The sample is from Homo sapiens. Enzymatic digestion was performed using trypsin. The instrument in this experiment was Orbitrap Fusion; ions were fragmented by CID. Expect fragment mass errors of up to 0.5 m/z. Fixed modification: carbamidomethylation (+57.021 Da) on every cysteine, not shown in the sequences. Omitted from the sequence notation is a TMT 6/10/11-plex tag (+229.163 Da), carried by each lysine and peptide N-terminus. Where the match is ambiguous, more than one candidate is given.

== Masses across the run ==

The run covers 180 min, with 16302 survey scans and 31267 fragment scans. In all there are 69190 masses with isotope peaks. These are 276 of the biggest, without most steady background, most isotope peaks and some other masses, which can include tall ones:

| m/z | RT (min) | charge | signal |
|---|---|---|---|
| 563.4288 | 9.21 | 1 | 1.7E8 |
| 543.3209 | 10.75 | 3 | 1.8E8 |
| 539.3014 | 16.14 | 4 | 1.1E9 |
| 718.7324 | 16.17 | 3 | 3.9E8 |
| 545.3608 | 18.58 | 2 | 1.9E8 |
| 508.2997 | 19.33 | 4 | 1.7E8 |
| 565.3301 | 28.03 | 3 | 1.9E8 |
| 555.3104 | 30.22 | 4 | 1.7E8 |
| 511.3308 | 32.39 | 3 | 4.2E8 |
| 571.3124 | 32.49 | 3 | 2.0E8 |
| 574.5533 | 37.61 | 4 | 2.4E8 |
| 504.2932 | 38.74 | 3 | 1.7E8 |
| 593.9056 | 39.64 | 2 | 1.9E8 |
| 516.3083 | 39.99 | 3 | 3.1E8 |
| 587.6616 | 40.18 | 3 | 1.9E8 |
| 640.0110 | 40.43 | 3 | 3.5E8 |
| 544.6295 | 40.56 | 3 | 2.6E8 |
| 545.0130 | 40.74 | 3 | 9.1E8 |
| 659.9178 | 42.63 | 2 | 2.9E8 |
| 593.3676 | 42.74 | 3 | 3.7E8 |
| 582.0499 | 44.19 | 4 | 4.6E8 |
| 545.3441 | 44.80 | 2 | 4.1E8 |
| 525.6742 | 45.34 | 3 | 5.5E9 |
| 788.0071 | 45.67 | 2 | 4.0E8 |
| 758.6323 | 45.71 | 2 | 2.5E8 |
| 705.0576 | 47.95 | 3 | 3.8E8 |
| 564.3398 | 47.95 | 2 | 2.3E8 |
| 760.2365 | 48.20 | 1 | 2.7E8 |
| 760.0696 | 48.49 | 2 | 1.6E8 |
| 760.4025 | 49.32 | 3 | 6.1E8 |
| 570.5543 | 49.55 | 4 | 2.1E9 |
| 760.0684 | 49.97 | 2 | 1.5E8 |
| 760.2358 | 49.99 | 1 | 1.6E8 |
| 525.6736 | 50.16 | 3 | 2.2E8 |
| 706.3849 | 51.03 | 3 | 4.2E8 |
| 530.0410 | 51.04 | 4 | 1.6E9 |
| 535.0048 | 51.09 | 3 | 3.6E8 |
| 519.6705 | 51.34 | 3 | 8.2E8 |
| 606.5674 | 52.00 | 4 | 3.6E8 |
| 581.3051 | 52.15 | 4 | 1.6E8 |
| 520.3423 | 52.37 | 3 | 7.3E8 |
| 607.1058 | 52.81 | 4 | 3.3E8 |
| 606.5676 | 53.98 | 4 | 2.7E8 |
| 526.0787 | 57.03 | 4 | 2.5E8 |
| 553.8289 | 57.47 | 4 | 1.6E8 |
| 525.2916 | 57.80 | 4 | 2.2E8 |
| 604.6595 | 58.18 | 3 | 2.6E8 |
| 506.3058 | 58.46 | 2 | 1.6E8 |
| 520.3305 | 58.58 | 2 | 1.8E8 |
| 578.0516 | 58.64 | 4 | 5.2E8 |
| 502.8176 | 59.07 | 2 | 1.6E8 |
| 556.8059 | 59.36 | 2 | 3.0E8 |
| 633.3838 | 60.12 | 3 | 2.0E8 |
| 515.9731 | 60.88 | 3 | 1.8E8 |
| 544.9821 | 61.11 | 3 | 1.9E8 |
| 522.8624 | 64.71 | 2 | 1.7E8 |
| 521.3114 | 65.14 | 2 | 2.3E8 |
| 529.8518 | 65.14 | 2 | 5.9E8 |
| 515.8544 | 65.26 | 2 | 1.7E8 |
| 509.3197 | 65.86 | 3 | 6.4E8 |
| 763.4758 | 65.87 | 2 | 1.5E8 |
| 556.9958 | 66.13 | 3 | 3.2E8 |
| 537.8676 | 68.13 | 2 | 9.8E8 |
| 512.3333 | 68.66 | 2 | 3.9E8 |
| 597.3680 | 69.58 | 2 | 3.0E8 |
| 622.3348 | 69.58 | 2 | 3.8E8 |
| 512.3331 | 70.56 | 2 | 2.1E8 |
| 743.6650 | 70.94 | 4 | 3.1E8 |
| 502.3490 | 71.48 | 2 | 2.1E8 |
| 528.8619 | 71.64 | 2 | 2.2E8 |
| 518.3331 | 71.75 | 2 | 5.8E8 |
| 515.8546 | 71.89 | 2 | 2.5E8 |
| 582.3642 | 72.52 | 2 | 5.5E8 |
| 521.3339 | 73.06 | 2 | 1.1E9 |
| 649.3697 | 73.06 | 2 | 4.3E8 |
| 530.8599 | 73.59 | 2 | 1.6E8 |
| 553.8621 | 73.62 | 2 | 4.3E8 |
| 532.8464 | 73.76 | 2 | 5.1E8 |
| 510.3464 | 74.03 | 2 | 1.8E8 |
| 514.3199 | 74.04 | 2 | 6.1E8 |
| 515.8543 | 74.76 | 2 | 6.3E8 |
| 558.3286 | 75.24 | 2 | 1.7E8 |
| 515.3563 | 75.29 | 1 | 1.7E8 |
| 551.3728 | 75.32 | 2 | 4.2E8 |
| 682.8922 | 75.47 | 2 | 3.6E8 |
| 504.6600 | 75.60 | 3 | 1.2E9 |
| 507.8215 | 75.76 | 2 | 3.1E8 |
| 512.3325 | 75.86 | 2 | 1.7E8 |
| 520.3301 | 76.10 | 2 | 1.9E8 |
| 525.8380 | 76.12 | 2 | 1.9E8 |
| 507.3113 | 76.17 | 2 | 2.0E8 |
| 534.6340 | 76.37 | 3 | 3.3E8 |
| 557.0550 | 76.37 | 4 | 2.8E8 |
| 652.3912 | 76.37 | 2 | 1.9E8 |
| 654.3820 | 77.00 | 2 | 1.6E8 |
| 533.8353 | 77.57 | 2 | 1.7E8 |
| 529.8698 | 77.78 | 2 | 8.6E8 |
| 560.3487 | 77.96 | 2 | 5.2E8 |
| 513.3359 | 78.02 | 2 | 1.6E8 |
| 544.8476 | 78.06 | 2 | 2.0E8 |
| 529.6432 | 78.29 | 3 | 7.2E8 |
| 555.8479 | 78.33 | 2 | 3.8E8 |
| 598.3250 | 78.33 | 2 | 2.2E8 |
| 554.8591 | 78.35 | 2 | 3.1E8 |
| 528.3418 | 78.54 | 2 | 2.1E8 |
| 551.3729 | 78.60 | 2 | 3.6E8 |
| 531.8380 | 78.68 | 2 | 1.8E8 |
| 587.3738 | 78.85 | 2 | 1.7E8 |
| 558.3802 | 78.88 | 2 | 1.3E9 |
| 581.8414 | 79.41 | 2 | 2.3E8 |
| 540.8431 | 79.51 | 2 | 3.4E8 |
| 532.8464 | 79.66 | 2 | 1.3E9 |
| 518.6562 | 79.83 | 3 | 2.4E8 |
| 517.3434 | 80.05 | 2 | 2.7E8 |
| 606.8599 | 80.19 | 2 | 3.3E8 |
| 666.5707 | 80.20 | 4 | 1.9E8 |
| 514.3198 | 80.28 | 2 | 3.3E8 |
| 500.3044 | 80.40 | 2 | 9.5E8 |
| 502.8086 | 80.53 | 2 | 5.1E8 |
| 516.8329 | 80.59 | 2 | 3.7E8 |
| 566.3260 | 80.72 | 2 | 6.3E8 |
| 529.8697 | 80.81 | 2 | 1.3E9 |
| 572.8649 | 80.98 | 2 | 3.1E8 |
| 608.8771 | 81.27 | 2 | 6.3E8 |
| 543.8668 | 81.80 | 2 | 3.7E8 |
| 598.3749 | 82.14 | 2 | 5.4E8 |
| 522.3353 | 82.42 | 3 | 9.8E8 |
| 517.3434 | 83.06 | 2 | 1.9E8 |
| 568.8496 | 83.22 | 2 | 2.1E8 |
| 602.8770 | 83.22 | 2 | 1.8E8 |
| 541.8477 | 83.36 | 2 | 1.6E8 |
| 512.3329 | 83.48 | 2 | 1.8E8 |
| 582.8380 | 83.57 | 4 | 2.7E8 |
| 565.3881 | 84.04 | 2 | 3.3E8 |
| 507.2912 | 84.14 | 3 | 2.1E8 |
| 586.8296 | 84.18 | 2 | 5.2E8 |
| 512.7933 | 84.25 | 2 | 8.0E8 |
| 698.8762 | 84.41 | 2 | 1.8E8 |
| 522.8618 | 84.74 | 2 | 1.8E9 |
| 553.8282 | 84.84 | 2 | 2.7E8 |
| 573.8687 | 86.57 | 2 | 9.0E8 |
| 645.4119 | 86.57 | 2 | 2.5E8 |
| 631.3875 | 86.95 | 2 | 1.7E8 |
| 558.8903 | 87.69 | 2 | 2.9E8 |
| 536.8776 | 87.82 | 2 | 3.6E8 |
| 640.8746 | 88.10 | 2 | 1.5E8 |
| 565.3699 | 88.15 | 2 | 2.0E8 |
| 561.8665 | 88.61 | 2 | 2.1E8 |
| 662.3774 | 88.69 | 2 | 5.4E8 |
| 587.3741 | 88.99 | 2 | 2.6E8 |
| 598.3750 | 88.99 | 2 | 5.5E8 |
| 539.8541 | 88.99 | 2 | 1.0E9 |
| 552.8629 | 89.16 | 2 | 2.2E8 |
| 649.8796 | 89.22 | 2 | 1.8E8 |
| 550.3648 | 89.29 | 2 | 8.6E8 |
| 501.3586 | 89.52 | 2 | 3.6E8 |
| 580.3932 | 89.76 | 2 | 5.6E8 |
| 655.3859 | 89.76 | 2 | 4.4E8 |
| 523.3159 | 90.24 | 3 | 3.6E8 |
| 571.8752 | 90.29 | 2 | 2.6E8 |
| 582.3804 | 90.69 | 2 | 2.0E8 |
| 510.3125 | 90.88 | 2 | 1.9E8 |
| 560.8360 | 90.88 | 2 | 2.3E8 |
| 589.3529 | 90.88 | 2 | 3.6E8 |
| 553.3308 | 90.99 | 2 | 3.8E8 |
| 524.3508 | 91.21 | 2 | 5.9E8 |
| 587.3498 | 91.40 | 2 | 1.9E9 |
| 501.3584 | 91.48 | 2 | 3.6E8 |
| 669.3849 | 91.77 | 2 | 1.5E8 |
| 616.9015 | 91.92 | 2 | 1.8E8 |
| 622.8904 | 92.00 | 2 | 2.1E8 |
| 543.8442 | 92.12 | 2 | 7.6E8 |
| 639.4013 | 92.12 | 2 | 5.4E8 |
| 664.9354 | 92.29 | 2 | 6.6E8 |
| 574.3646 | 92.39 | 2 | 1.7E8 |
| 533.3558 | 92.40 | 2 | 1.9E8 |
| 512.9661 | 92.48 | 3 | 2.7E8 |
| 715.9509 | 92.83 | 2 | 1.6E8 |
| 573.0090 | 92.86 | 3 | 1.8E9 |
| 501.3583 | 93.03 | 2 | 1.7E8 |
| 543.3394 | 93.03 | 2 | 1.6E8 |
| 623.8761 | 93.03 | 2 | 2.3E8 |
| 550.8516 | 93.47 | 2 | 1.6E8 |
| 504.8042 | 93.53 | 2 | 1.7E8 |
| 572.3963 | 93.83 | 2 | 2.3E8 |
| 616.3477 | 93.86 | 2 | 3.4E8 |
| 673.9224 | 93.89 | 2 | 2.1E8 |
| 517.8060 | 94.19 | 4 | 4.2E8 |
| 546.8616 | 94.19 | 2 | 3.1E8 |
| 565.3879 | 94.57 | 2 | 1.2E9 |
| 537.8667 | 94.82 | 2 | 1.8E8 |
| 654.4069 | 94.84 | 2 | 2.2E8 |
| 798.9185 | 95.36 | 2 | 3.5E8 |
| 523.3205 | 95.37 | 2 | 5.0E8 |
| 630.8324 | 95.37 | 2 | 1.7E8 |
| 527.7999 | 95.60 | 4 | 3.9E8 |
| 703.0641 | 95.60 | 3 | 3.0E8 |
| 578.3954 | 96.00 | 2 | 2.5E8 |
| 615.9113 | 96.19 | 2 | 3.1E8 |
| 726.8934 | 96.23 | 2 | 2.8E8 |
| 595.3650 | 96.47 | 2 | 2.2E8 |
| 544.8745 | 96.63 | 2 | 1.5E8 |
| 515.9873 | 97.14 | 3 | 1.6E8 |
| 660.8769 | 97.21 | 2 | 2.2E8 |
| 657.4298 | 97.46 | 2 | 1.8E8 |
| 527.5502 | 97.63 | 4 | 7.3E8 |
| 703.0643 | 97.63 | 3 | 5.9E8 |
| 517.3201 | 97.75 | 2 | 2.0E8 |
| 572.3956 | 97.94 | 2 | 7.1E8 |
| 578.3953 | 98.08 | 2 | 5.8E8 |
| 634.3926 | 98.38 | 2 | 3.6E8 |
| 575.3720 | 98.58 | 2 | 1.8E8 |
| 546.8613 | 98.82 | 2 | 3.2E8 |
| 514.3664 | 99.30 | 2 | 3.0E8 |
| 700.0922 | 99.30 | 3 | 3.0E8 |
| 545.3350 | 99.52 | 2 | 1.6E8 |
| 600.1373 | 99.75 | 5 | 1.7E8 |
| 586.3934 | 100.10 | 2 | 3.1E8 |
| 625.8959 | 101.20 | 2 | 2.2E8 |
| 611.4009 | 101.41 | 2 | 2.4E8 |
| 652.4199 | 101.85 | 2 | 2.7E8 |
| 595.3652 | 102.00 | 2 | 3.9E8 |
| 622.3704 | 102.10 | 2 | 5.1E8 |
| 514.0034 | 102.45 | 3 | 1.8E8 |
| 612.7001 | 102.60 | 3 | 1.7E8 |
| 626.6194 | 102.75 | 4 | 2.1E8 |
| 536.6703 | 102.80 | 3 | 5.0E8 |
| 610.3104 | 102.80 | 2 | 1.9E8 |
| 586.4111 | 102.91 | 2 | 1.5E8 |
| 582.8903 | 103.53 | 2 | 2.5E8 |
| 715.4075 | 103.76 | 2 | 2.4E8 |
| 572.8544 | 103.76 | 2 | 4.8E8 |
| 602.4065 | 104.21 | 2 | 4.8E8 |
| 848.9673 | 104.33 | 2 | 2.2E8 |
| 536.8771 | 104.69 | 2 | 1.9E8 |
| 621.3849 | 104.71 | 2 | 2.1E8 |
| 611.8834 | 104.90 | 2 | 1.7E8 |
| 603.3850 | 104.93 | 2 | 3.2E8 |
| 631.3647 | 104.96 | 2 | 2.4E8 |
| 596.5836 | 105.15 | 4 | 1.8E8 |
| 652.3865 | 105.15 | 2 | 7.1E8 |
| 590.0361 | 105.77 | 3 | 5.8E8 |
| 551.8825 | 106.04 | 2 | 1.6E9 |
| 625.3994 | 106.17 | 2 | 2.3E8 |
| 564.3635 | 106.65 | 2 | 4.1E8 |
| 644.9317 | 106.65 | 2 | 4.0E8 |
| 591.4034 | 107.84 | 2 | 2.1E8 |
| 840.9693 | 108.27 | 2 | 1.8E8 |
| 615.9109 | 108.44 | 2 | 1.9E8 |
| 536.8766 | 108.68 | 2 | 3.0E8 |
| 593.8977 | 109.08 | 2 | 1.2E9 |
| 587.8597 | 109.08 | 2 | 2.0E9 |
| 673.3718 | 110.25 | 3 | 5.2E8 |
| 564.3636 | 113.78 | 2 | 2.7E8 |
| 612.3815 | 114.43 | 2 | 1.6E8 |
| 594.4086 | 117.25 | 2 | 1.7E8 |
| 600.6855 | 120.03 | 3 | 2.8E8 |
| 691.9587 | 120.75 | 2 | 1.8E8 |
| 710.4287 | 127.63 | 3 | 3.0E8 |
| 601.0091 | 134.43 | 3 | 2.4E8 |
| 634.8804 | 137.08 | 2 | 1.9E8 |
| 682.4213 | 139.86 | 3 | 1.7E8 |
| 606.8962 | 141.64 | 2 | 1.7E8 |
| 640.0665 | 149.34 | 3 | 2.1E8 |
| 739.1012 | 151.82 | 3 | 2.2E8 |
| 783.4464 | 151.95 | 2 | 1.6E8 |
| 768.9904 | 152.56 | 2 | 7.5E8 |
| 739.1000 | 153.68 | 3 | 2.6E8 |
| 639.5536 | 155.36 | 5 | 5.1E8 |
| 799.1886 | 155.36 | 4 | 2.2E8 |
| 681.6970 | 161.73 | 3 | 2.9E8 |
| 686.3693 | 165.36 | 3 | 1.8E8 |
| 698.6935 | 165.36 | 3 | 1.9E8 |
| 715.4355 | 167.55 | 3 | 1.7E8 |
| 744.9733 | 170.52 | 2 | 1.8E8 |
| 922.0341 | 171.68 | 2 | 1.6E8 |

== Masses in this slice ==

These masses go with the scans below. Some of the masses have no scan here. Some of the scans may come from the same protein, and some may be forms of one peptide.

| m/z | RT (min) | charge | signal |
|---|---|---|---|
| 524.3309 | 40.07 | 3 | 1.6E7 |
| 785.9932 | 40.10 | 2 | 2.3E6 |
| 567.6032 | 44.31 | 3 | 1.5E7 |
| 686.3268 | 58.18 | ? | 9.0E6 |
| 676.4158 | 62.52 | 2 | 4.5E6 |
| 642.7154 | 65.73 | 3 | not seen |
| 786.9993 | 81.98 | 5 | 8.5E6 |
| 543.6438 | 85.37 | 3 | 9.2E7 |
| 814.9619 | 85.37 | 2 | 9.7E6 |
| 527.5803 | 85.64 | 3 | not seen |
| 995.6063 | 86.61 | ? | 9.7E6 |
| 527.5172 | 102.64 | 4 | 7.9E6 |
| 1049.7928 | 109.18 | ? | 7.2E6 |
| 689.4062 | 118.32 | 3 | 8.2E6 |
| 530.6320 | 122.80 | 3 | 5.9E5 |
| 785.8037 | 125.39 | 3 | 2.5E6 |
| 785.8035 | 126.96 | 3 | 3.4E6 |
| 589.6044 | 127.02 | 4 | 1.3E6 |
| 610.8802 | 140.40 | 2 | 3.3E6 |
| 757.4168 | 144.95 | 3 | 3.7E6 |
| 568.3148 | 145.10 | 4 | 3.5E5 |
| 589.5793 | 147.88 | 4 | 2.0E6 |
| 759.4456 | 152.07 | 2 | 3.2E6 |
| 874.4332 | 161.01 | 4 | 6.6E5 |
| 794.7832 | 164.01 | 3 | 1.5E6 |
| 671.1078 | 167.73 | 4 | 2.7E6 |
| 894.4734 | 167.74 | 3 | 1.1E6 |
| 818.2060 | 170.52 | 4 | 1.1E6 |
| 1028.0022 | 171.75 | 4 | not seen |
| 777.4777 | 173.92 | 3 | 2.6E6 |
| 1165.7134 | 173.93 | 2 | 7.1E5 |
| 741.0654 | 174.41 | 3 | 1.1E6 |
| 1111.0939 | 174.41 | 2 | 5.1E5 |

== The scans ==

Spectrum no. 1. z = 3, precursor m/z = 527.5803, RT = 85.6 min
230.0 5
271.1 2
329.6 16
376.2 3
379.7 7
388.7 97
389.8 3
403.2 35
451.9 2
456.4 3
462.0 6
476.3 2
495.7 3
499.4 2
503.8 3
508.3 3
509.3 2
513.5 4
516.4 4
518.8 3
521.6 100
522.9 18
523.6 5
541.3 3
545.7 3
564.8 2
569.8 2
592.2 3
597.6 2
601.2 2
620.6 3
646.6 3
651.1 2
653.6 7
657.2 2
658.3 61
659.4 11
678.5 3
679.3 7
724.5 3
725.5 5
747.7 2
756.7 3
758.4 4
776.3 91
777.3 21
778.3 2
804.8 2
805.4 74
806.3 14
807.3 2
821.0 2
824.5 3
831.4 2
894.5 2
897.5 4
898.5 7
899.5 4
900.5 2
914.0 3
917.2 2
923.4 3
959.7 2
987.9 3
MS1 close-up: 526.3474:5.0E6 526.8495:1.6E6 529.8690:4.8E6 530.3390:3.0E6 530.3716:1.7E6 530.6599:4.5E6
Candidates:
1) GQWGFPSCRPC	very high, 99%
Protein: Laminin subunit beta-2 (LAMB2, P55268)
Peak identities:
m/z 592.2: y4
m/z 679.3: y5
m/z 776.3: y6
m/z 388.7: y6(2+)
m/z 923.4: y7
m/z 601.2: b3
m/z 658.3: b4
m/z 329.6: b4(2+)
m/z 805.4: b5
m/z 403.2: b5(2+)
m/z 521.6: p-18(3+)
m/z 659.4: b4+i
m/z 777.3: y6+i
m/z 806.3: b5+i

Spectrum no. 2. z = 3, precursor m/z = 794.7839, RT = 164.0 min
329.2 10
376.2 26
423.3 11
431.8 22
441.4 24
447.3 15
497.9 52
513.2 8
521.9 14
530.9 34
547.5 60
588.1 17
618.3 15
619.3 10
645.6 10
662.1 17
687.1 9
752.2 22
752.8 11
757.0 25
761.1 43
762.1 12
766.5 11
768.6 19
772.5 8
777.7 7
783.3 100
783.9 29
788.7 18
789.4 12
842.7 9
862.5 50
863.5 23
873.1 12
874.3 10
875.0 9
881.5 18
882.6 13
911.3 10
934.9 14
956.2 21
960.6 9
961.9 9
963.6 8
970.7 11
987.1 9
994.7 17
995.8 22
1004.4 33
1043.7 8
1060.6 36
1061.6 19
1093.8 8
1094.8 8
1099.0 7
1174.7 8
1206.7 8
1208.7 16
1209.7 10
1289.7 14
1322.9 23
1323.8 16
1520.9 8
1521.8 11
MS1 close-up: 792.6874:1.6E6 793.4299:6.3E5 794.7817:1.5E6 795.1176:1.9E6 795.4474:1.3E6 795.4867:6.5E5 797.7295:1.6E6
Candidates:
1) VPSPSALLVDNPTPFGNAK	very high, 99%
Protein: SH3 domain-binding protein 4 (SH3BP4, Q9P0V3)
Peak identities:
m/z 376.2: y1
m/z 447.3: y2
m/z 618.3: y4
m/z 862.5: y6
m/z 431.8: y6(2+)
m/z 963.6: y7
m/z 1060.6: y8
m/z 530.9: y8(2+)
m/z 1174.7: y9
m/z 588.1: y9(2+)
m/z 1289.7: y10
m/z 645.6: y10(2+)
m/z 329.2: b1
m/z 513.2: b3
m/z 768.6: b6
m/z 881.5: b7
m/z 994.7: b8
m/z 497.9: b8(2+)
m/z 1093.8: b9
m/z 547.5: b9(2+)
m/z 1208.7: b10
m/z 1322.9: b11
m/z 662.1: b11(2+)
m/z 1520.9: b13
m/z 761.1: b13(2+)
m/z 1004.4: b18(2+)
m/z 1043.7: y8-17
m/z 863.5: y6+i
m/z 1061.6: y8+i
m/z 1209.7: b10+i
m/z 1323.8: b11+i

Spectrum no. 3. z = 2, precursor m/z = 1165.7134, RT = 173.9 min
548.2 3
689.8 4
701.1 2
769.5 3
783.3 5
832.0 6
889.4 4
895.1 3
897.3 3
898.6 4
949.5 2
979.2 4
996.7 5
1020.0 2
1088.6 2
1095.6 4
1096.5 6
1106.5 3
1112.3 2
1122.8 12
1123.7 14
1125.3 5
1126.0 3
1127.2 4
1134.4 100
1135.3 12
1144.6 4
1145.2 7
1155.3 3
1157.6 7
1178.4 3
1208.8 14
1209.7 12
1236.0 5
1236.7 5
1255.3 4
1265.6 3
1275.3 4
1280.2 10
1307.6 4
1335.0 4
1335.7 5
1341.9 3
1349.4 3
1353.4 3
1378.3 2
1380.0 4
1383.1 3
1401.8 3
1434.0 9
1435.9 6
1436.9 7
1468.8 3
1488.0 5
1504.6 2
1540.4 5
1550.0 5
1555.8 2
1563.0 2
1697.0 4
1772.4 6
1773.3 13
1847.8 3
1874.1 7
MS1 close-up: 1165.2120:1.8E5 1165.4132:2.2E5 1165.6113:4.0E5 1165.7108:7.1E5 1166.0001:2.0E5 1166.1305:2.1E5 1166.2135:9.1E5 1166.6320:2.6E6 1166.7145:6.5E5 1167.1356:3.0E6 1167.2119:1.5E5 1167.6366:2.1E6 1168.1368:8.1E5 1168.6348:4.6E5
Candidates:
1) DITPLQVVLPNTALHLK	high, 90%
Protein: Major vault protein (MVP, Q14764)
Peak identities:
m/z 1122.8: y8
m/z 1236.0: y9
m/z 1335.0: y10
m/z 1434.0: y11
m/z 769.5: b5
m/z 996.7: b7
m/z 1208.8: b9
m/z 1209.7: b9+i

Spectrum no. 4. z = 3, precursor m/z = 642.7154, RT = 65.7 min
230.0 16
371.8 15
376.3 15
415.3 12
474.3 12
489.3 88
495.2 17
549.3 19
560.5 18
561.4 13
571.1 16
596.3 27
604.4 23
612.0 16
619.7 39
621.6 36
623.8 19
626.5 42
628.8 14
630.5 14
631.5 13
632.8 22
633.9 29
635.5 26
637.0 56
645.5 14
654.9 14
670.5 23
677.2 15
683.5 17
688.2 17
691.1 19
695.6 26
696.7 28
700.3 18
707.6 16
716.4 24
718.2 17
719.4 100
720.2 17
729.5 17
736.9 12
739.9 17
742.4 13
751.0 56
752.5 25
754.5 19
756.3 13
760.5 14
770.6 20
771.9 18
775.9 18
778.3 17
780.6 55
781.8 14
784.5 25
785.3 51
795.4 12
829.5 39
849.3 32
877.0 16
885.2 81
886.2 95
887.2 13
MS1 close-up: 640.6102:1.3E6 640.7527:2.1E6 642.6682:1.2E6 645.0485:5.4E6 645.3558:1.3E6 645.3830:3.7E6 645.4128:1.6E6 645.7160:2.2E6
Candidates:
1) HQFVLSRPQDLK	very high, 98%
Protein: SH3 domain-binding protein 4 (SH3BP4, Q9P0V3)
Peak identities:
m/z 376.3: y1
m/z 489.3: y2
m/z 604.4: y3
m/z 829.5: y5
m/z 716.4: y10(2+)
m/z 780.6: y11(2+)
m/z 495.2: b2
m/z 549.3: b7(2+)
m/z 719.4: b10(2+)
m/z 775.9: b11(2+)
m/z 637.0: p-18(3+)

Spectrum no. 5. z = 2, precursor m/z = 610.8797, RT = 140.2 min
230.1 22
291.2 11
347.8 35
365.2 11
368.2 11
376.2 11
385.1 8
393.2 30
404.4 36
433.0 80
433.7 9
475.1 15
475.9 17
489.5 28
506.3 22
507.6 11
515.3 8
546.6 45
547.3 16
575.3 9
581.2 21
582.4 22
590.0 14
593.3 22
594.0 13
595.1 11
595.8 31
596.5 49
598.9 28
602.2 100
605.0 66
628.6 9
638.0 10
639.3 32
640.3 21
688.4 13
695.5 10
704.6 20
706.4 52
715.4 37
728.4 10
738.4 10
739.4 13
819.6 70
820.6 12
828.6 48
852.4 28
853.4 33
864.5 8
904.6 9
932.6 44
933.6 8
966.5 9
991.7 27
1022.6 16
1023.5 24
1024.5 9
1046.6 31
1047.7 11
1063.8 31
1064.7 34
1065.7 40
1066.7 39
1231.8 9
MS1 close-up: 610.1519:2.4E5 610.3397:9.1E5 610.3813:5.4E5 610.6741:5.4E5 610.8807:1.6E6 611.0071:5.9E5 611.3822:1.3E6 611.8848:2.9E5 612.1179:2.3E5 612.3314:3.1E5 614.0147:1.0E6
Candidates:
1) YLSLILNR	very high, 99%
Protein: Albumin (ALB, P02769, Bos taurus), a common contaminant
Peak identities:
m/z 515.3: y4
m/z 715.4: y6
m/z 828.6: y7
m/z 393.2: b1
m/z 506.3: b2
m/z 593.3: b3
m/z 706.4: b4
m/z 819.6: b5
m/z 932.6: b6
m/z 1046.6: b7
m/z 575.3: b3-18
m/z 688.4: b4-18
m/z 365.2: a1
m/z 904.6: a6
m/z 602.2: p-18(2+)
m/z 820.6: b5+i
m/z 933.6: b6+i
m/z 1047.7: b7+i

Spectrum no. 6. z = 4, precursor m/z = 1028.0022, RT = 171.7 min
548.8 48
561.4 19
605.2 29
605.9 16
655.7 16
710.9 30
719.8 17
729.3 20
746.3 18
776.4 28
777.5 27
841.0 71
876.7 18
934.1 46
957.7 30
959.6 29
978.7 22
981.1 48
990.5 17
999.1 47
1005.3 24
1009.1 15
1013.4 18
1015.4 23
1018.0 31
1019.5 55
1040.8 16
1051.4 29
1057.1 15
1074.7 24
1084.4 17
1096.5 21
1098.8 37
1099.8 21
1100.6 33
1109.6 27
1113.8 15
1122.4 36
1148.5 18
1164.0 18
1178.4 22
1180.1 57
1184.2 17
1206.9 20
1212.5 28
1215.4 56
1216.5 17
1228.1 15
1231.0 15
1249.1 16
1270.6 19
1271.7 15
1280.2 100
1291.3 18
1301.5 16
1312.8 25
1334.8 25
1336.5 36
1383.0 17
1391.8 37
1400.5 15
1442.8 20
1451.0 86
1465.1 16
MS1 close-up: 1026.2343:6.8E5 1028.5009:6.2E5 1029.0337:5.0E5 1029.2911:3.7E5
Candidates:
1) EIGEATEHLTQLEADLTDVQDENFNANHALSGLER	very high, 99%
Protein: Laminin subunit beta-2 (LAMB2, P55268)
Peak identities:
m/z 561.4: y5
m/z 1442.8: y13
m/z 957.7: y17(2+)
m/z 1015.4: y18(2+)
m/z 1215.4: y22(2+)
m/z 1336.5: y24(2+)
m/z 1400.5: y25(2+)
m/z 1451.0: y26(2+)
m/z 729.3: b5
m/z 959.6: b7
m/z 1096.5: b8
m/z 548.8: b8(2+)
m/z 719.8: b11(2+)
m/z 776.4: b12(2+)
m/z 841.0: b13(2+)
m/z 876.7: b14(2+)
m/z 990.5: b16(2+)
m/z 1098.8: b18(2+)
m/z 1148.5: b19(2+)
m/z 1465.1: b24(2+)
m/z 934.1: b15(2+) or y25(3+)
m/z 1122.4: y20(2+) or b28(3+)

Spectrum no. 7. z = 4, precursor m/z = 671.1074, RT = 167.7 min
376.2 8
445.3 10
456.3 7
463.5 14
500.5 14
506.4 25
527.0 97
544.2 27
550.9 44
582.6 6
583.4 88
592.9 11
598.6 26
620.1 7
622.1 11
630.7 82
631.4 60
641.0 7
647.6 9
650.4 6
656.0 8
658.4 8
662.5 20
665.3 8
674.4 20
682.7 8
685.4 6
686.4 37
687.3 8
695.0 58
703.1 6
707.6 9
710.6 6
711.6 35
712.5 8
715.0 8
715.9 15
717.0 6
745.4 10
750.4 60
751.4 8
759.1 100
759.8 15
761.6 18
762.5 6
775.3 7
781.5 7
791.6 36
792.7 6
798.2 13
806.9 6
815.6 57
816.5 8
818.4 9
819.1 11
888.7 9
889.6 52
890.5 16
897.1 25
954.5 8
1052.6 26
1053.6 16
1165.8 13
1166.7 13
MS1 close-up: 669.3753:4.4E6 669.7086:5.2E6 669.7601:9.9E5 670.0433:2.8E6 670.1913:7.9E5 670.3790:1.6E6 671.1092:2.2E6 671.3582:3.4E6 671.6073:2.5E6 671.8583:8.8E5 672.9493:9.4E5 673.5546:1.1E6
Candidates:
1) LIAFSQYLQQCPFDEHVK	very high, 99%
Protein: Albumin (ALB, P02769, Bos taurus), a common contaminant
Peak identities:
m/z 376.2: y1
m/z 550.9: y7(2+)
m/z 695.0: y9(2+)
m/z 759.1: y10(2+)
m/z 506.4: y10(3+)
m/z 815.6: y11(2+)
m/z 544.2: y11(3+)
m/z 897.1: y12(2+)
m/z 598.6: y12(3+)
m/z 641.0: y13(3+)
m/z 456.3: b2
m/z 674.4: b4
m/z 761.6: b5
m/z 889.6: b6
m/z 1052.6: b7
m/z 527.0: b7(2+)
m/z 1165.8: b8
m/z 647.6: b9(2+)
m/z 711.6: b10(2+)
m/z 791.6: b11(2+)
m/z 762.5: b5+i
m/z 890.5: b6+i
m/z 1053.6: b7+i

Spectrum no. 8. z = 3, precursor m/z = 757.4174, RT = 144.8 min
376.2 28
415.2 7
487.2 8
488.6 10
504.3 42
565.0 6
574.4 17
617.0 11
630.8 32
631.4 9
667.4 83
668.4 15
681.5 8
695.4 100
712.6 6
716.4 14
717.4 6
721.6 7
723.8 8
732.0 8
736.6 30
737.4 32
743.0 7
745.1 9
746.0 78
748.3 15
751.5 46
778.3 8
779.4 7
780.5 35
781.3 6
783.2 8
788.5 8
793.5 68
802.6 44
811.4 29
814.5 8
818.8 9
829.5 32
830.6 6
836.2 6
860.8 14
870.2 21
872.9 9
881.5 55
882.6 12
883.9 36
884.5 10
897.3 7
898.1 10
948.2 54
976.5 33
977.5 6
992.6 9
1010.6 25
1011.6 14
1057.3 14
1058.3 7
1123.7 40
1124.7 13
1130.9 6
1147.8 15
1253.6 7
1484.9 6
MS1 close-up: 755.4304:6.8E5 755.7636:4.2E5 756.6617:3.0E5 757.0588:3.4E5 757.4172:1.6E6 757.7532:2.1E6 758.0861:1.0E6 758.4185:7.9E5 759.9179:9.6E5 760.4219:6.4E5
Candidates:
1) CIGGVIFFHETLYQK	very high, 99%
Protein: Fructose-bisphosphate aldolase C (ALDOC, P09972)
Peak identities:
m/z 376.2: y1
m/z 504.3: y2
m/z 667.4: y3
m/z 780.5: y4
m/z 881.5: y5
m/z 1010.6: y6
m/z 574.4: y7(2+)
m/z 721.6: y9(2+)
m/z 778.3: y10(2+)
m/z 716.4: b5
m/z 829.5: b6
m/z 415.2: b6(2+)
m/z 976.5: b7
m/z 488.6: b7(2+)
m/z 1123.7: b8
m/z 630.8: b9(2+)
m/z 695.4: b10(2+)
m/z 746.0: b11(2+)
m/z 802.6: b12(2+)
m/z 883.9: b13(2+)
m/z 948.2: b14(2+)
m/z 487.2: y2-17
m/z 992.6: y6-18
m/z 712.6: y9-18(2+)
m/z 811.4: b6-18
m/z 793.5: b12-18(2+)
m/z 751.5: p-18(3+)
m/z 668.4: y3+i
m/z 717.4: b5+i
m/z 781.3: y4+i
m/z 830.6: b6+i
m/z 882.6: y5+i
m/z 977.5: b7+i
m/z 1011.6: y6+i
m/z 1124.7: b8+i

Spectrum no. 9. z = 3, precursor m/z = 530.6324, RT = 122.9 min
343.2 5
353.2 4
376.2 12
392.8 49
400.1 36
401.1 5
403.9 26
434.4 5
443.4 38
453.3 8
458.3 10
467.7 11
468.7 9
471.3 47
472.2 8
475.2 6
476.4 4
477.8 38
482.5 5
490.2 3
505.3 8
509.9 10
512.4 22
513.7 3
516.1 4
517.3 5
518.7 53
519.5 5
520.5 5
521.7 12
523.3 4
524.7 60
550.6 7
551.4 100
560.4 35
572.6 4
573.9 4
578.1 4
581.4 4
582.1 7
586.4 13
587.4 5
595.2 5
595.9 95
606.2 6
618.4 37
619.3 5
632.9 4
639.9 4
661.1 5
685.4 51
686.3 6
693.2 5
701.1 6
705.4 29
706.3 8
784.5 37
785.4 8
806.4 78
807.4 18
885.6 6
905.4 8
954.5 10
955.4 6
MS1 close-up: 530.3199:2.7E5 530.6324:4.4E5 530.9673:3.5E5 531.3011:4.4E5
Candidates:
1) IQ(+0.98)NVVTSFAPQR	high, 90%
Protein: Laminin subunit beta-2 (LAMB2, P55268)
Peak identities:
m/z 400.1: y3
m/z 471.3: y4
m/z 618.4: y5
m/z 705.4: y6
m/z 353.2: y6(2+)
m/z 806.4: y7
m/z 403.9: y7(2+)
m/z 905.4: y8
m/z 343.2: b1
m/z 586.4: b3
m/z 685.4: b4
m/z 784.5: b5
m/z 885.6: b6
m/z 443.4: b6(2+)
m/z 560.4: b8(2+)
m/z 595.9: b9(2+)
m/z 954.5: b7-18
m/z 477.8: b7-18(2+)
m/z 453.3: y8(2+) or y4-18
m/z 524.7: p-18(3+)
m/z 401.1: y3+i
m/z 472.2: y4+i
m/z 587.4: b3+i
m/z 619.3: y5+i
m/z 686.3: b4+i
m/z 706.3: y6+i
m/z 785.4: b5+i
m/z 807.4: y7+i
m/z 955.4: b7-18+i

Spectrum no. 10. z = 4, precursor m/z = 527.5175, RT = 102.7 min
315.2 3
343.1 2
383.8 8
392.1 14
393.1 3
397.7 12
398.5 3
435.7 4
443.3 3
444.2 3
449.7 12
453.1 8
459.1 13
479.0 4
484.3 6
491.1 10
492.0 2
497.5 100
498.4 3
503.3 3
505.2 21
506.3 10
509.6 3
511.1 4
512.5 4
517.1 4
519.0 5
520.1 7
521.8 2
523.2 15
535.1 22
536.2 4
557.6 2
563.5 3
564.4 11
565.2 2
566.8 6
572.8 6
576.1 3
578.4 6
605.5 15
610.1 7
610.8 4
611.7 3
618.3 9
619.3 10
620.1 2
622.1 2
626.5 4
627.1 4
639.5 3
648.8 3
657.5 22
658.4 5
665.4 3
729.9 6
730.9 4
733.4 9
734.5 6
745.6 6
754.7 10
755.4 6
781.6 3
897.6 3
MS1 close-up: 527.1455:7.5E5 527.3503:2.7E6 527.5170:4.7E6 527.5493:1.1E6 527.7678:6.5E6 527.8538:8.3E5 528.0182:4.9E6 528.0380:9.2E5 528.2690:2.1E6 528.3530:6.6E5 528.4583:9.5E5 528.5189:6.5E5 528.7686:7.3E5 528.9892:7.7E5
Candidates:
1) CLPGHWGLSHDLLGCR	very high, 99%
Protein: Laminin subunit beta-2 (LAMB2, P55268)
Peak identities:
m/z 392.1: y3
m/z 505.2: y4
m/z 618.3: y5
m/z 733.4: y6
m/z 564.4: y10(2+)
m/z 657.5: y11(2+)
m/z 754.7: y13(2+)
m/z 503.3: b2
m/z 397.7: b5(2+)
m/z 619.3: b9(2+)
m/z 459.1: b10(3+)
m/z 497.5: b11(3+)
m/z 523.2: p-18(4+)
m/z 393.1: y3+i
m/z 506.3: y4+i
m/z 734.5: y6+i

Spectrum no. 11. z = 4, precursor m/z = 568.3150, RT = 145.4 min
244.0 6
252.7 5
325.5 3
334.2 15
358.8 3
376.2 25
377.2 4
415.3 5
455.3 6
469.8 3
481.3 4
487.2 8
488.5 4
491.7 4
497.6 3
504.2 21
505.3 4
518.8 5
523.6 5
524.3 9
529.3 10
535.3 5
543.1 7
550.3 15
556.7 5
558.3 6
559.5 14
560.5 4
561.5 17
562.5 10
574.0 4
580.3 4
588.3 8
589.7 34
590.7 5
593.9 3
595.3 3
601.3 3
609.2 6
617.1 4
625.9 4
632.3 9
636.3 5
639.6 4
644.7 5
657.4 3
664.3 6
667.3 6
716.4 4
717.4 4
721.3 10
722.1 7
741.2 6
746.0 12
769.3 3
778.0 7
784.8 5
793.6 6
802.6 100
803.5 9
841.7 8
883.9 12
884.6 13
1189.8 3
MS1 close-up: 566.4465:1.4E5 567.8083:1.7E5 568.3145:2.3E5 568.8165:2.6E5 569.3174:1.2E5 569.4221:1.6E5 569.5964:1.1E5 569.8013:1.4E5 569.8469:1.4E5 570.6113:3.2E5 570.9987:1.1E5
The same neutral mass as scan 8, at another charge. Shared peaks include that scan's b11(2+), b12(2+), b13(2+), y1, y2, y3, y9(2+) and y10(2+).
Candidates:
1) CIGGVIFFHETLYQK	very high, 99%
Protein: Fructose-bisphosphate aldolase C (ALDOC, P09972)
Peak identities:
m/z 376.2: y1
m/z 504.2: y2
m/z 667.3: y3
m/z 334.2: y3(2+)
m/z 721.3: y9(2+)
m/z 778.0: y10(2+)
m/z 716.4: b5
m/z 746.0: b11(2+)
m/z 802.6: b12(2+)
m/z 883.9: b13(2+)
m/z 377.2: y1+i
m/z 505.3: y2+i

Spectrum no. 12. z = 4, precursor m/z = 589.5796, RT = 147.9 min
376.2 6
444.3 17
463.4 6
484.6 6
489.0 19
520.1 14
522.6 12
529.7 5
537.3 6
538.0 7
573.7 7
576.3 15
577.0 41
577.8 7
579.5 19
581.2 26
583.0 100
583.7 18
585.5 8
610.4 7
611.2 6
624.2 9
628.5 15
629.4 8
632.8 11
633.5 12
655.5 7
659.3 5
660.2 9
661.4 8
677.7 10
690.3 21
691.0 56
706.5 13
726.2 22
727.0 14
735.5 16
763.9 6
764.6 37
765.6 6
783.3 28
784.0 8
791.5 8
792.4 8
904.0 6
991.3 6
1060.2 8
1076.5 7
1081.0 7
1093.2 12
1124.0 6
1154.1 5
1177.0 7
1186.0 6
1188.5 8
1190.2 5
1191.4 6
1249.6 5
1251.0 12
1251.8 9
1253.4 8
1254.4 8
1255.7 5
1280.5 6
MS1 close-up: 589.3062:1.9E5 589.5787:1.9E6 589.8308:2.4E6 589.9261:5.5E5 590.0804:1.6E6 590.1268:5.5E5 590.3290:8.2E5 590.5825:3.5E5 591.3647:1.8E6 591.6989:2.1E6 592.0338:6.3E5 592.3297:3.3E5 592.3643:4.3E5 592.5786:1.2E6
Candidates:
1) LTPSYNADILLSHLHYLR	very high, 99%
Protein: Transcriptional regulator ERG (ERG, P11308)
Peak identities:
m/z 463.4: y7(2+)
m/z 520.1: y8(2+)
m/z 576.3: y9(2+)
m/z 632.8: y10(2+)
m/z 726.2: y12(2+)
m/z 783.3: y13(2+)
m/z 522.6: y13(3+)
m/z 444.3: b2
m/z 628.5: b4
m/z 791.5: b5
m/z 489.0: b7(2+)
m/z 610.4: b4-18
m/z 690.3: y11(2+) or b16(3+)
m/z 629.4: b4+i

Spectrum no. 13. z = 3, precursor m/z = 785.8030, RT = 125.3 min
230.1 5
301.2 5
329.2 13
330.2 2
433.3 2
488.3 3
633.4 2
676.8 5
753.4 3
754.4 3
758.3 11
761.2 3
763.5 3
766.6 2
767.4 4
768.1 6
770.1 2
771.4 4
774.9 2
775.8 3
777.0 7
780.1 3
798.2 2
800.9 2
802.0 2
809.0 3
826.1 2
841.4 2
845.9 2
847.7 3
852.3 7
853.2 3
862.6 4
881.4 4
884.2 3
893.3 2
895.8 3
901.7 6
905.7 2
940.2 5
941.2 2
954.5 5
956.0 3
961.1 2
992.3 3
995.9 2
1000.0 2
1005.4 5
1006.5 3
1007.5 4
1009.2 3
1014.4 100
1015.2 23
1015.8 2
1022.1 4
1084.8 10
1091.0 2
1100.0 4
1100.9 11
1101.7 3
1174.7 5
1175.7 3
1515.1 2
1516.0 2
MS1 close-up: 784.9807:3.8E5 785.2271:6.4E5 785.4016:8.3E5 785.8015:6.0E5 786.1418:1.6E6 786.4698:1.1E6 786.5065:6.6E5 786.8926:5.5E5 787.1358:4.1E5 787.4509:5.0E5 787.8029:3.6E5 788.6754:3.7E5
Candidates:
1) VPQVSTPTLVEVSRSLGK	very high, 99%
Protein: Albumin (ALB, P02769, Bos taurus), a common contaminant
Peak identities:
m/z 433.3: y2
m/z 633.4: y4
m/z 488.3: y7(2+)
m/z 1515.1: y12
m/z 758.3: y12(2+)
m/z 852.3: y14(2+)
m/z 901.7: y15(2+)
m/z 1014.4: y17(2+)
m/z 329.2: b1
m/z 841.4: b6
m/z 905.7: b15(2+)
m/z 771.4: y5-18
m/z 774.9: b13-18(2+)
m/z 301.2: a1
m/z 1516.0: y12+i

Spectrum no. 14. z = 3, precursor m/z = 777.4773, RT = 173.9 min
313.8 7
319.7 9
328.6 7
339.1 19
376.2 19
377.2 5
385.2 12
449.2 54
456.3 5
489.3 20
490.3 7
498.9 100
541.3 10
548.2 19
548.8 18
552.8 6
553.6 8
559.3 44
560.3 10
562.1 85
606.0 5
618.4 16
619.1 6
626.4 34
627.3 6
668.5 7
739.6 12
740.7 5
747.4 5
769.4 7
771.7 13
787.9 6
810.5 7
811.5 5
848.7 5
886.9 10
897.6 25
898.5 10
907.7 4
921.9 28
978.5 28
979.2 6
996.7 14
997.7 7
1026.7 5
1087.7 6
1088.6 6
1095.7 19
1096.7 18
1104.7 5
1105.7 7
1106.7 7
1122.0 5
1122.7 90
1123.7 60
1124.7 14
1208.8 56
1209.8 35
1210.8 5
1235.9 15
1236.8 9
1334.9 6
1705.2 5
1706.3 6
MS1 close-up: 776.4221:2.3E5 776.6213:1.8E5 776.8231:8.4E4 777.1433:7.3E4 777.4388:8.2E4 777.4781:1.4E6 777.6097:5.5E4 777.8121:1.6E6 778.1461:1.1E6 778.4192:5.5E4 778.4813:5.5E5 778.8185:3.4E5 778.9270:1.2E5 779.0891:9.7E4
The same neutral mass as scan 3, at another charge and at about the same time. The peaks in common include scan 3's b5, b7, b9, y8, y9 and y10.
Candidates:
1) DITPLQVVLPNTALHLK	very high, 99%
Protein: Major vault protein (MVP, Q14764)
Peak identities:
m/z 376.2: y1
m/z 489.3: y2
m/z 626.4: y3
m/z 313.8: y3(2+)
m/z 739.6: y4
m/z 810.5: y5
m/z 456.3: y6(2+)
m/z 1122.7: y8
m/z 562.1: y8(2+)
m/z 1235.9: y9
m/z 618.4: y9(2+)
m/z 1334.9: y10
m/z 886.9: y14(2+)
m/z 769.4: b5
m/z 385.2: b5(2+)
m/z 897.6: b6
m/z 449.2: b6(2+)
m/z 996.7: b7
m/z 498.9: b7(2+)
m/z 1095.7: b8
m/z 548.2: b8(2+)
m/z 1208.8: b9
m/z 1705.2: b14
m/z 921.9: b15(2+)
m/z 978.5: b16(2+)
m/z 1104.7: y8-18
m/z 1105.7: y8-17
m/z 541.3: b3-18
m/z 559.3: b3 or y13(3+)
m/z 771.7: p-18(3+)
m/z 377.2: y1+i
m/z 490.3: y2+i
m/z 627.3: y3+i
m/z 740.7: y4+i
m/z 898.5: b6+i
m/z 997.7: b7+i
m/z 1123.7: y8+i
m/z 1209.8: b9+i
m/z 1236.8: y9+i
m/z 1706.3: b14+i

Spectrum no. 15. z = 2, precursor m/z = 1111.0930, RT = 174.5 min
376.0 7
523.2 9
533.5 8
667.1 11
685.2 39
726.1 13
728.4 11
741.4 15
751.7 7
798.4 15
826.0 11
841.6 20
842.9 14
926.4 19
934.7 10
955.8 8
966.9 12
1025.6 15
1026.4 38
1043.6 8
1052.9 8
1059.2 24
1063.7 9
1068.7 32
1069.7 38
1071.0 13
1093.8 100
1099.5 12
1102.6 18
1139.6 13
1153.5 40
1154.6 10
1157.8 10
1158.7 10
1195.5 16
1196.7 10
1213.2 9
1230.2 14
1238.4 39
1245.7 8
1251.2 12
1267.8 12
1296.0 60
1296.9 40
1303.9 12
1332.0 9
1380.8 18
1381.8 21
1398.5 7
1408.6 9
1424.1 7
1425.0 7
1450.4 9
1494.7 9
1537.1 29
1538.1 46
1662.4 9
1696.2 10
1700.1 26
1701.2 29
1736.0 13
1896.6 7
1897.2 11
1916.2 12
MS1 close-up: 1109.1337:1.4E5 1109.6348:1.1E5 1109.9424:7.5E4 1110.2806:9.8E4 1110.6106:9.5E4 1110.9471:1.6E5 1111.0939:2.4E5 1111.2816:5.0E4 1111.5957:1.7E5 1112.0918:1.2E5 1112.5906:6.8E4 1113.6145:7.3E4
Candidates:
1) SVLQAINLQVQIYNTCQ	very high, 99%
Protein: Laminin subunit beta-2 (LAMB2, P55268)
Peak identities:
m/z 685.2: y5
m/z 798.4: y6
m/z 926.4: y7
m/z 1025.6: y8
m/z 1153.5: y9
m/z 1380.8: y11
m/z 728.4: b5
m/z 841.6: b6
m/z 955.8: b7
m/z 1068.7: b8
m/z 1296.0: b10
m/z 1424.1: b11
m/z 1537.1: b12
m/z 1700.1: b13
m/z 1897.2: b15-18
m/z 1154.6: y9+i
m/z 1296.9: b10+i
m/z 1425.0: b11+i
m/z 1701.2: b13+i

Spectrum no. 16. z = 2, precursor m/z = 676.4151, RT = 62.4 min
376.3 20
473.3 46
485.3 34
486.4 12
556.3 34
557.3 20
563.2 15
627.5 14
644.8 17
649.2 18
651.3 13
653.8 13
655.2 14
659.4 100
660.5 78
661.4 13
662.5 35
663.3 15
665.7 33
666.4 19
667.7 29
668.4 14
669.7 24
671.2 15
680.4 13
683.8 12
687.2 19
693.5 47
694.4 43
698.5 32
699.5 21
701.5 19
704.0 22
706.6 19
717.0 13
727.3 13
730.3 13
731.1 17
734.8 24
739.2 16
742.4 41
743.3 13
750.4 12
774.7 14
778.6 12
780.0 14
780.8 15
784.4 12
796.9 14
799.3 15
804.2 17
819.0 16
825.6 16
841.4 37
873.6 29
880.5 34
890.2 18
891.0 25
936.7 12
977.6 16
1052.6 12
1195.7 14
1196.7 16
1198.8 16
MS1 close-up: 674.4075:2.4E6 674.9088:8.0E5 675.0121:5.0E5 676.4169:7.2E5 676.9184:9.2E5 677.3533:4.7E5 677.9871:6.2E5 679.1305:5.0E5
Candidates:
1) ALAAHPWK	high, 90%
Protein: Mitochondrial inner membrane protein Mpv17 (MPV17, P39210)
Peak identities:
m/z 376.3: y1
m/z 659.4: y3
m/z 485.3: b3
m/z 556.3: b4
m/z 693.5: b5
m/z 667.7: p-18(2+)
m/z 486.4: b3+i

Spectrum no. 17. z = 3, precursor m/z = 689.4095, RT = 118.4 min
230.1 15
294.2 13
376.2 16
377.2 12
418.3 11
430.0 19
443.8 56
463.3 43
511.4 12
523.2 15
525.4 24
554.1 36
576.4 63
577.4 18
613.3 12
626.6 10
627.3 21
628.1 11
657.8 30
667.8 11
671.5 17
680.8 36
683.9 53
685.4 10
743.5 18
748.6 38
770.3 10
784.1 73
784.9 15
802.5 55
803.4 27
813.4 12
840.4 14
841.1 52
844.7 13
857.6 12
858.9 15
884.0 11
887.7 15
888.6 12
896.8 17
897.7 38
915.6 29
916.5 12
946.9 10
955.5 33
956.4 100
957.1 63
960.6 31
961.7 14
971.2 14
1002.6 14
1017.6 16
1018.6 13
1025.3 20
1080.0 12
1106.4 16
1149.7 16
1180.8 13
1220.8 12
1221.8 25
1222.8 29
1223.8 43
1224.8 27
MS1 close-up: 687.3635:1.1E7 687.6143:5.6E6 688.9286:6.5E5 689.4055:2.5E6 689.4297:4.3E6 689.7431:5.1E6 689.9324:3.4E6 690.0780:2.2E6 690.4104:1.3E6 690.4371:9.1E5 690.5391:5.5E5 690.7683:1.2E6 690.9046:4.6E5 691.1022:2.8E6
Candidates:
1) KLGEYGFQNALIVR	very high, 99%
Protein: Albumin (ALB, P02769, Bos taurus), a common contaminant
Peak identities:
m/z 685.4: y6
m/z 813.4: y7
m/z 960.6: y8
m/z 1017.6: y9
m/z 1180.8: y10
m/z 294.2: b1(2+)
m/z 443.8: b4(2+)
m/z 525.4: b5(2+)
m/z 554.1: b6(2+)
m/z 627.3: b7(2+)
m/z 748.6: b9(2+)
m/z 784.1: b10(2+)
m/z 840.4: b11(2+)
m/z 946.9: b13(2+)
m/z 961.7: y8+i
m/z 1018.6: y9+i

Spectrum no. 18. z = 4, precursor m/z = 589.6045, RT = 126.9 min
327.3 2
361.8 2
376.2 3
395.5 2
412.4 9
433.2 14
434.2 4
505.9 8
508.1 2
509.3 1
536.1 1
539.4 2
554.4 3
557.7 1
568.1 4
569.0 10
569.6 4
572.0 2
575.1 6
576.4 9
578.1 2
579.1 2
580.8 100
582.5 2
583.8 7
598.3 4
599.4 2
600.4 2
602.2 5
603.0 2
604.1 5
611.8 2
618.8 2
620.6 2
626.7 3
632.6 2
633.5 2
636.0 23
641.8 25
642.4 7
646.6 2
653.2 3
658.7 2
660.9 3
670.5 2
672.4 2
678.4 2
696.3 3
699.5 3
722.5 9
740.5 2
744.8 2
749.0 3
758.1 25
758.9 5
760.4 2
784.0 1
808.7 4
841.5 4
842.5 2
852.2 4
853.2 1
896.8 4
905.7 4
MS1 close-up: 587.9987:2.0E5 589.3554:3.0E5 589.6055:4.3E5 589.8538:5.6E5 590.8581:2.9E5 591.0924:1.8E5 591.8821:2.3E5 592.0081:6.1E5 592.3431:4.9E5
Same neutral mass as scan 13, in a different charge state, but 2 min later. Recurring here: that scan's b6, b15(2+), y2, y12(2+) and y14(2+).
Candidates:
1) VPQVSTPTLVEVSRSLGK	very high, 99%
Protein: Albumin (ALB, P02769, Bos taurus), a common contaminant
Peak identities:
m/z 376.2: y1
m/z 433.2: y2
m/z 758.1: y12(2+)
m/z 808.7: y13(2+)
m/z 852.2: y14(2+)
m/z 554.4: b3
m/z 841.5: b6
m/z 905.7: b15(2+)
m/z 722.5: b5-18
m/z 434.2: y2+i
m/z 842.5: b6+i

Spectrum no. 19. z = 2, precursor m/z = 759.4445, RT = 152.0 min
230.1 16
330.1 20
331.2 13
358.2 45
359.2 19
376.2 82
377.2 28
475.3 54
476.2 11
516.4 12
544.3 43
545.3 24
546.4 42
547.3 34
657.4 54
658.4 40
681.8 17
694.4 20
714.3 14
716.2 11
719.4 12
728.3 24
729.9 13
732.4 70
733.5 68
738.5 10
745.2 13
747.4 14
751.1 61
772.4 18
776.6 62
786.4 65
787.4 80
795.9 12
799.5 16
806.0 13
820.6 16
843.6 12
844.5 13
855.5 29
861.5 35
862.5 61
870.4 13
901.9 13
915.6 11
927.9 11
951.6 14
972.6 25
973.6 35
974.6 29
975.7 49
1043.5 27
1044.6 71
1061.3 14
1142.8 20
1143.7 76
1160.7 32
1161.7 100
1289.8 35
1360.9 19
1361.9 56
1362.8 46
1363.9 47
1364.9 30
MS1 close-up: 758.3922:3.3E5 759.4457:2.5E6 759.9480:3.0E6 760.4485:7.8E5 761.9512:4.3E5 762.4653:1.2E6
Candidates:
1) QWLEWAVK	very high, 99%
Protein: Transcriptional regulator ERG (ERG, P11308)
Peak identities:
m/z 376.2: y1
m/z 475.3: y2
m/z 546.4: y3
m/z 732.4: y4
m/z 861.5: y5
m/z 1160.7: y7
m/z 358.2: b1
m/z 544.3: b2
m/z 657.4: b3
m/z 786.4: b4
m/z 972.6: b5
m/z 1043.5: b6
m/z 844.5: y5-17
m/z 330.1: a1
m/z 516.4: a2
m/z 377.2: y1+i
m/z 476.2: y2+i

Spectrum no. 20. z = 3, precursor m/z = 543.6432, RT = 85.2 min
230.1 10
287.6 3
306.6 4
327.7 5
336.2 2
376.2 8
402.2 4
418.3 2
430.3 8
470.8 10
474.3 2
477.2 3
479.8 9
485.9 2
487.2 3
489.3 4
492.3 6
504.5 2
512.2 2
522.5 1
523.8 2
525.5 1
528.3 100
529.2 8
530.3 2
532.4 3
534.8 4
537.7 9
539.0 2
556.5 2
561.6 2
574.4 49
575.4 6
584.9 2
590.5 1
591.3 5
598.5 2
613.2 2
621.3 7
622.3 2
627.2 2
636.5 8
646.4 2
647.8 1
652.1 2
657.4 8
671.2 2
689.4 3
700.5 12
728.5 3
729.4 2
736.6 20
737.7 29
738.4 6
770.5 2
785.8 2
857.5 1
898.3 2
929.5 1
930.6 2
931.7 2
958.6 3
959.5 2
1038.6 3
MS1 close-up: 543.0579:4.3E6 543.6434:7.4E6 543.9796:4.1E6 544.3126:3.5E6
Candidates:
1) PFFYRDPTK	very high, 99%
Protein: Laminin subunit beta-2 (LAMB2, P55268)
Peak identities:
m/z 376.2: y1
m/z 574.4: y3
m/z 689.4: y4
m/z 474.3: b2
m/z 621.3: b3
m/z 470.8: b5(2+)
m/z 528.3: b6(2+)
m/z 1038.6: b6-17
m/z 537.7: p-18(3+)
m/z 575.4: y3+i
m/z 622.3: b3+i

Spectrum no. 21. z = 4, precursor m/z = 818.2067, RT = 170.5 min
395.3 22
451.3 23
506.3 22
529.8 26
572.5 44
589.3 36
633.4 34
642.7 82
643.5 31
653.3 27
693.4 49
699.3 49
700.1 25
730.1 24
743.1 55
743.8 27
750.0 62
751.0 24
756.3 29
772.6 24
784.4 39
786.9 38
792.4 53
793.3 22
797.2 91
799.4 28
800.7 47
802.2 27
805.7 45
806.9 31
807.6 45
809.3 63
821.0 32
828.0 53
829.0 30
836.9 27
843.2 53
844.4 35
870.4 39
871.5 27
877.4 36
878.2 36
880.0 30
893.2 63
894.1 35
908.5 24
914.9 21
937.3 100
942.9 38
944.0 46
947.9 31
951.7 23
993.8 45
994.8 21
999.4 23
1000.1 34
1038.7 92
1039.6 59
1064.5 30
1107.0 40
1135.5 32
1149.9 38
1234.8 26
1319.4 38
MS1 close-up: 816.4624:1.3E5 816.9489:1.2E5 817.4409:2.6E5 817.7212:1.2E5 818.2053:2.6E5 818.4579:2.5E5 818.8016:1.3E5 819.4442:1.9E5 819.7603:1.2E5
Candidates:
1) ARPSLCSGPELSTSVLLEQILRPCK	very high, 99%
Protein: SH3 domain-binding protein 4 (SH3BP4, Q9P0V3)
Peak identities:
m/z 633.4: y3
m/z 395.3: y4(2+)
m/z 843.2: y12(2+)
m/z 937.3: y14(2+)
m/z 993.8: y15(2+)
m/z 1107.0: y17(2+)
m/z 1135.5: y18(2+)
m/z 529.8: b8(2+)
m/z 699.3: b11(2+)
m/z 743.1: b12(2+)
m/z 836.9: b14(2+)
m/z 942.9: b16(2+)
m/z 999.4: b17(2+)
m/z 1064.5: b18(2+)
m/z 1319.4: b22(2+)
m/z 772.6: y4-17
m/z 877.4: y21(3+) or b15-18(2+)

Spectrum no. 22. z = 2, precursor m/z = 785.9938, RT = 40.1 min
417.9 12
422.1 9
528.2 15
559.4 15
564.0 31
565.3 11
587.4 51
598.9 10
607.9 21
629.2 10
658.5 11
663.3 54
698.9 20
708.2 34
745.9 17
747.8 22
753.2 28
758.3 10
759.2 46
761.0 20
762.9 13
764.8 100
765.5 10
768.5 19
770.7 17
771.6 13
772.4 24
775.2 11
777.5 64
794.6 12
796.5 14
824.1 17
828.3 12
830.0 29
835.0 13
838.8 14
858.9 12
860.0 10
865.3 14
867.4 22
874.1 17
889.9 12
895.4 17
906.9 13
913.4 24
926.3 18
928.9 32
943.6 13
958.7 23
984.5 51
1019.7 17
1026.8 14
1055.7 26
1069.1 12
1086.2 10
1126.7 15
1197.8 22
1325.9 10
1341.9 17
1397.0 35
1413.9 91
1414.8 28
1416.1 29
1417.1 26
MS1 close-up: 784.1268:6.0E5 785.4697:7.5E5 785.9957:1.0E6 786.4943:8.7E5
Candidates:
1) KAQGVLAAQAR	very high, 99%
Protein: Laminin subunit beta-2 (LAMB2, P55268)
Peak identities:
m/z 984.5: y10
m/z 587.4: b1
m/z 658.5: b2
m/z 1055.7: b6
m/z 1126.7: b7
m/z 564.0: b7(2+)
m/z 1197.8: b8
m/z 1325.9: b9
m/z 663.3: b9(2+)
m/z 1397.0: b10
m/z 768.5: b3-18
m/z 559.4: a1
m/z 777.5: p-18(2+)

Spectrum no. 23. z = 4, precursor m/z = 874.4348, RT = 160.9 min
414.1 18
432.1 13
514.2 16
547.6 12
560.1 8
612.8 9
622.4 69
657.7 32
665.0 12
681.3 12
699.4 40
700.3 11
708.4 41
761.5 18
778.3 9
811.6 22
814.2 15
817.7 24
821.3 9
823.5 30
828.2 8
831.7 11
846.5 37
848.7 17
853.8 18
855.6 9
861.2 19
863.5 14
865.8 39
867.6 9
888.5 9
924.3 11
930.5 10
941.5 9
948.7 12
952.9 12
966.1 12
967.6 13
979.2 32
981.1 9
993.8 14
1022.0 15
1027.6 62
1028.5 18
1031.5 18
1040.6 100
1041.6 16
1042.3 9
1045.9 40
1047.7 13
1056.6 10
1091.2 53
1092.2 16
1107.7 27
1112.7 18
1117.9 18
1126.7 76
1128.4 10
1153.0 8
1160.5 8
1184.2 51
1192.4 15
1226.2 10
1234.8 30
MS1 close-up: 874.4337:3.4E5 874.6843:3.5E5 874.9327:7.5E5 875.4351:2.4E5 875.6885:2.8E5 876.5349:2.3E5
Candidates:
1) TPIGTPAMNMATPTPGHIMSMTPEQLQAWR	high, 90%
Protein: Splicing factor 3B subunit 1 (SF3B1, O75533)
Peak identities:
m/z 432.1: y3
m/z 930.5: y7
m/z 1027.6: y8
m/z 1128.4: y9
m/z 941.5: y16(2+)
m/z 1040.6: y18(2+)
m/z 1091.2: y19(2+)
m/z 1126.7: y20(2+)
m/z 1192.4: y21(2+)
m/z 699.4: b5
m/z 867.6: b7
m/z 1112.7: b9
m/z 952.9: b17(2+)
m/z 1184.2: b21(2+)
m/z 1234.8: b22(2+)
m/z 700.3: b5+i
m/z 1028.5: y8+i

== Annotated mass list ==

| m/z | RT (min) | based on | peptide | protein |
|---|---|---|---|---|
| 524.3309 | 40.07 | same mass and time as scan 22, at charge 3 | KAQGVLAAQAR | LAMB2 |
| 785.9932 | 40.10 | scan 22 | KAQGVLAAQAR | LAMB2 |
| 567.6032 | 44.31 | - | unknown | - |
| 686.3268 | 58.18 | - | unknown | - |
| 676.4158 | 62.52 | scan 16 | ALAAHPWK | MPV17 |
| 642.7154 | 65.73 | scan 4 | HQFVLSRPQDLK | SH3BP4 |
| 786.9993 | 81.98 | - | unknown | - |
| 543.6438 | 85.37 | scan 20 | PFFYRDPTK | LAMB2 |
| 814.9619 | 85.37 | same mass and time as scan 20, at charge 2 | PFFYRDPTK | LAMB2 |
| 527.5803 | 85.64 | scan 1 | GQWGFPSCRPC | LAMB2 |
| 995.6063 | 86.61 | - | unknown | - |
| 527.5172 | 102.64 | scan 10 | CLPGHWGLSHDLLGCR | LAMB2 |
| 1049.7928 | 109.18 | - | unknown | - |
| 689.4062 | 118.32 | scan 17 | KLGEYGFQNALIVR | ALB of Bos taurus, a contaminant |
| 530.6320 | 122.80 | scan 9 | IQ(+0.98)NVVTSFAPQR | LAMB2 |
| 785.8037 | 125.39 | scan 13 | VPQVSTPTLVEVSRSLGK | ALB of Bos taurus, a contaminant |
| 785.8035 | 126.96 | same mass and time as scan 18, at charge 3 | VPQVSTPTLVEVSRSLGK | ALB of Bos taurus, a contaminant |
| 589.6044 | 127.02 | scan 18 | VPQVSTPTLVEVSRSLGK | ALB of Bos taurus, a contaminant |
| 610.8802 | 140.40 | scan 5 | YLSLILNR | ALB of Bos taurus, a contaminant |
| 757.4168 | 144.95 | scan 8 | CIGGVIFFHETLYQK | ALDOC |
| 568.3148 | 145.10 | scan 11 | CIGGVIFFHETLYQK | ALDOC |
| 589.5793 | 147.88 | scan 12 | LTPSYNADILLSHLHYLR | ERG |
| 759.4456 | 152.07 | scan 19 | QWLEWAVK | ERG |
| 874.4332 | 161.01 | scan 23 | TPIGTPAMNMATPTPGHIMSMTPEQLQAWR | SF3B1 |
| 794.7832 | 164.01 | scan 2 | VPSPSALLVDNPTPFGNAK | SH3BP4 |
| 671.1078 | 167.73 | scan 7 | LIAFSQYLQQCPFDEHVK | ALB of Bos taurus, a contaminant |
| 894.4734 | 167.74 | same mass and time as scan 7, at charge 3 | LIAFSQYLQQCPFDEHVK | ALB of Bos taurus, a contaminant |
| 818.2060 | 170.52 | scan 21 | ARPSLCSGPELSTSVLLEQILRPCK | SH3BP4 |
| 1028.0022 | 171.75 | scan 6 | EIGEATEHLTQLEADLTDVQDENFNANHALSGLER | LAMB2 |
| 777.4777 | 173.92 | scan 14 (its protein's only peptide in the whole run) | DITPLQVVLPNTALHLK | MVP (rests on one peptide) |
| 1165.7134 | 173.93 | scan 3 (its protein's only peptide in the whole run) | DITPLQVVLPNTALHLK | MVP (rests on one peptide) |
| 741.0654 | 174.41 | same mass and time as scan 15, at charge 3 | SVLQAINLQVQIYNTCQ | LAMB2 |
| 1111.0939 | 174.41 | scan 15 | SVLQAINLQVQIYNTCQ | LAMB2 |

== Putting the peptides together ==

- Scans 1, 6, 9, 10, 15, 20 and 22: 7 peptides of Laminin subunit beta-2 (LAMB2, P55268). These scans cover residues 108-119, 391-399, 505-520, 867-877, 1268-1302, 1720-1730 and 1782-1798 of its 1798 residues.
- Scans 2, 4 and 21: 3 peptides of SH3 domain-binding protein 4 (SH3BP4, Q9P0V3). These scans cover residues 40-58, 527-538 and 725-749 of its 963 residues.
- Scans 5, 7, 13, 17 and 18: 4 peptides of Albumin (ALB, P02769, Bos taurus), a common contaminant. These scans cover residues 48-65, 420-433, 438-455 and 475-482 of its 607 residues.
- Scans 12 and 19: 2 peptides of Transcriptional regulator ERG (ERG, P11308). These scans cover residues 141-148 and 179-196 of its 479 residues.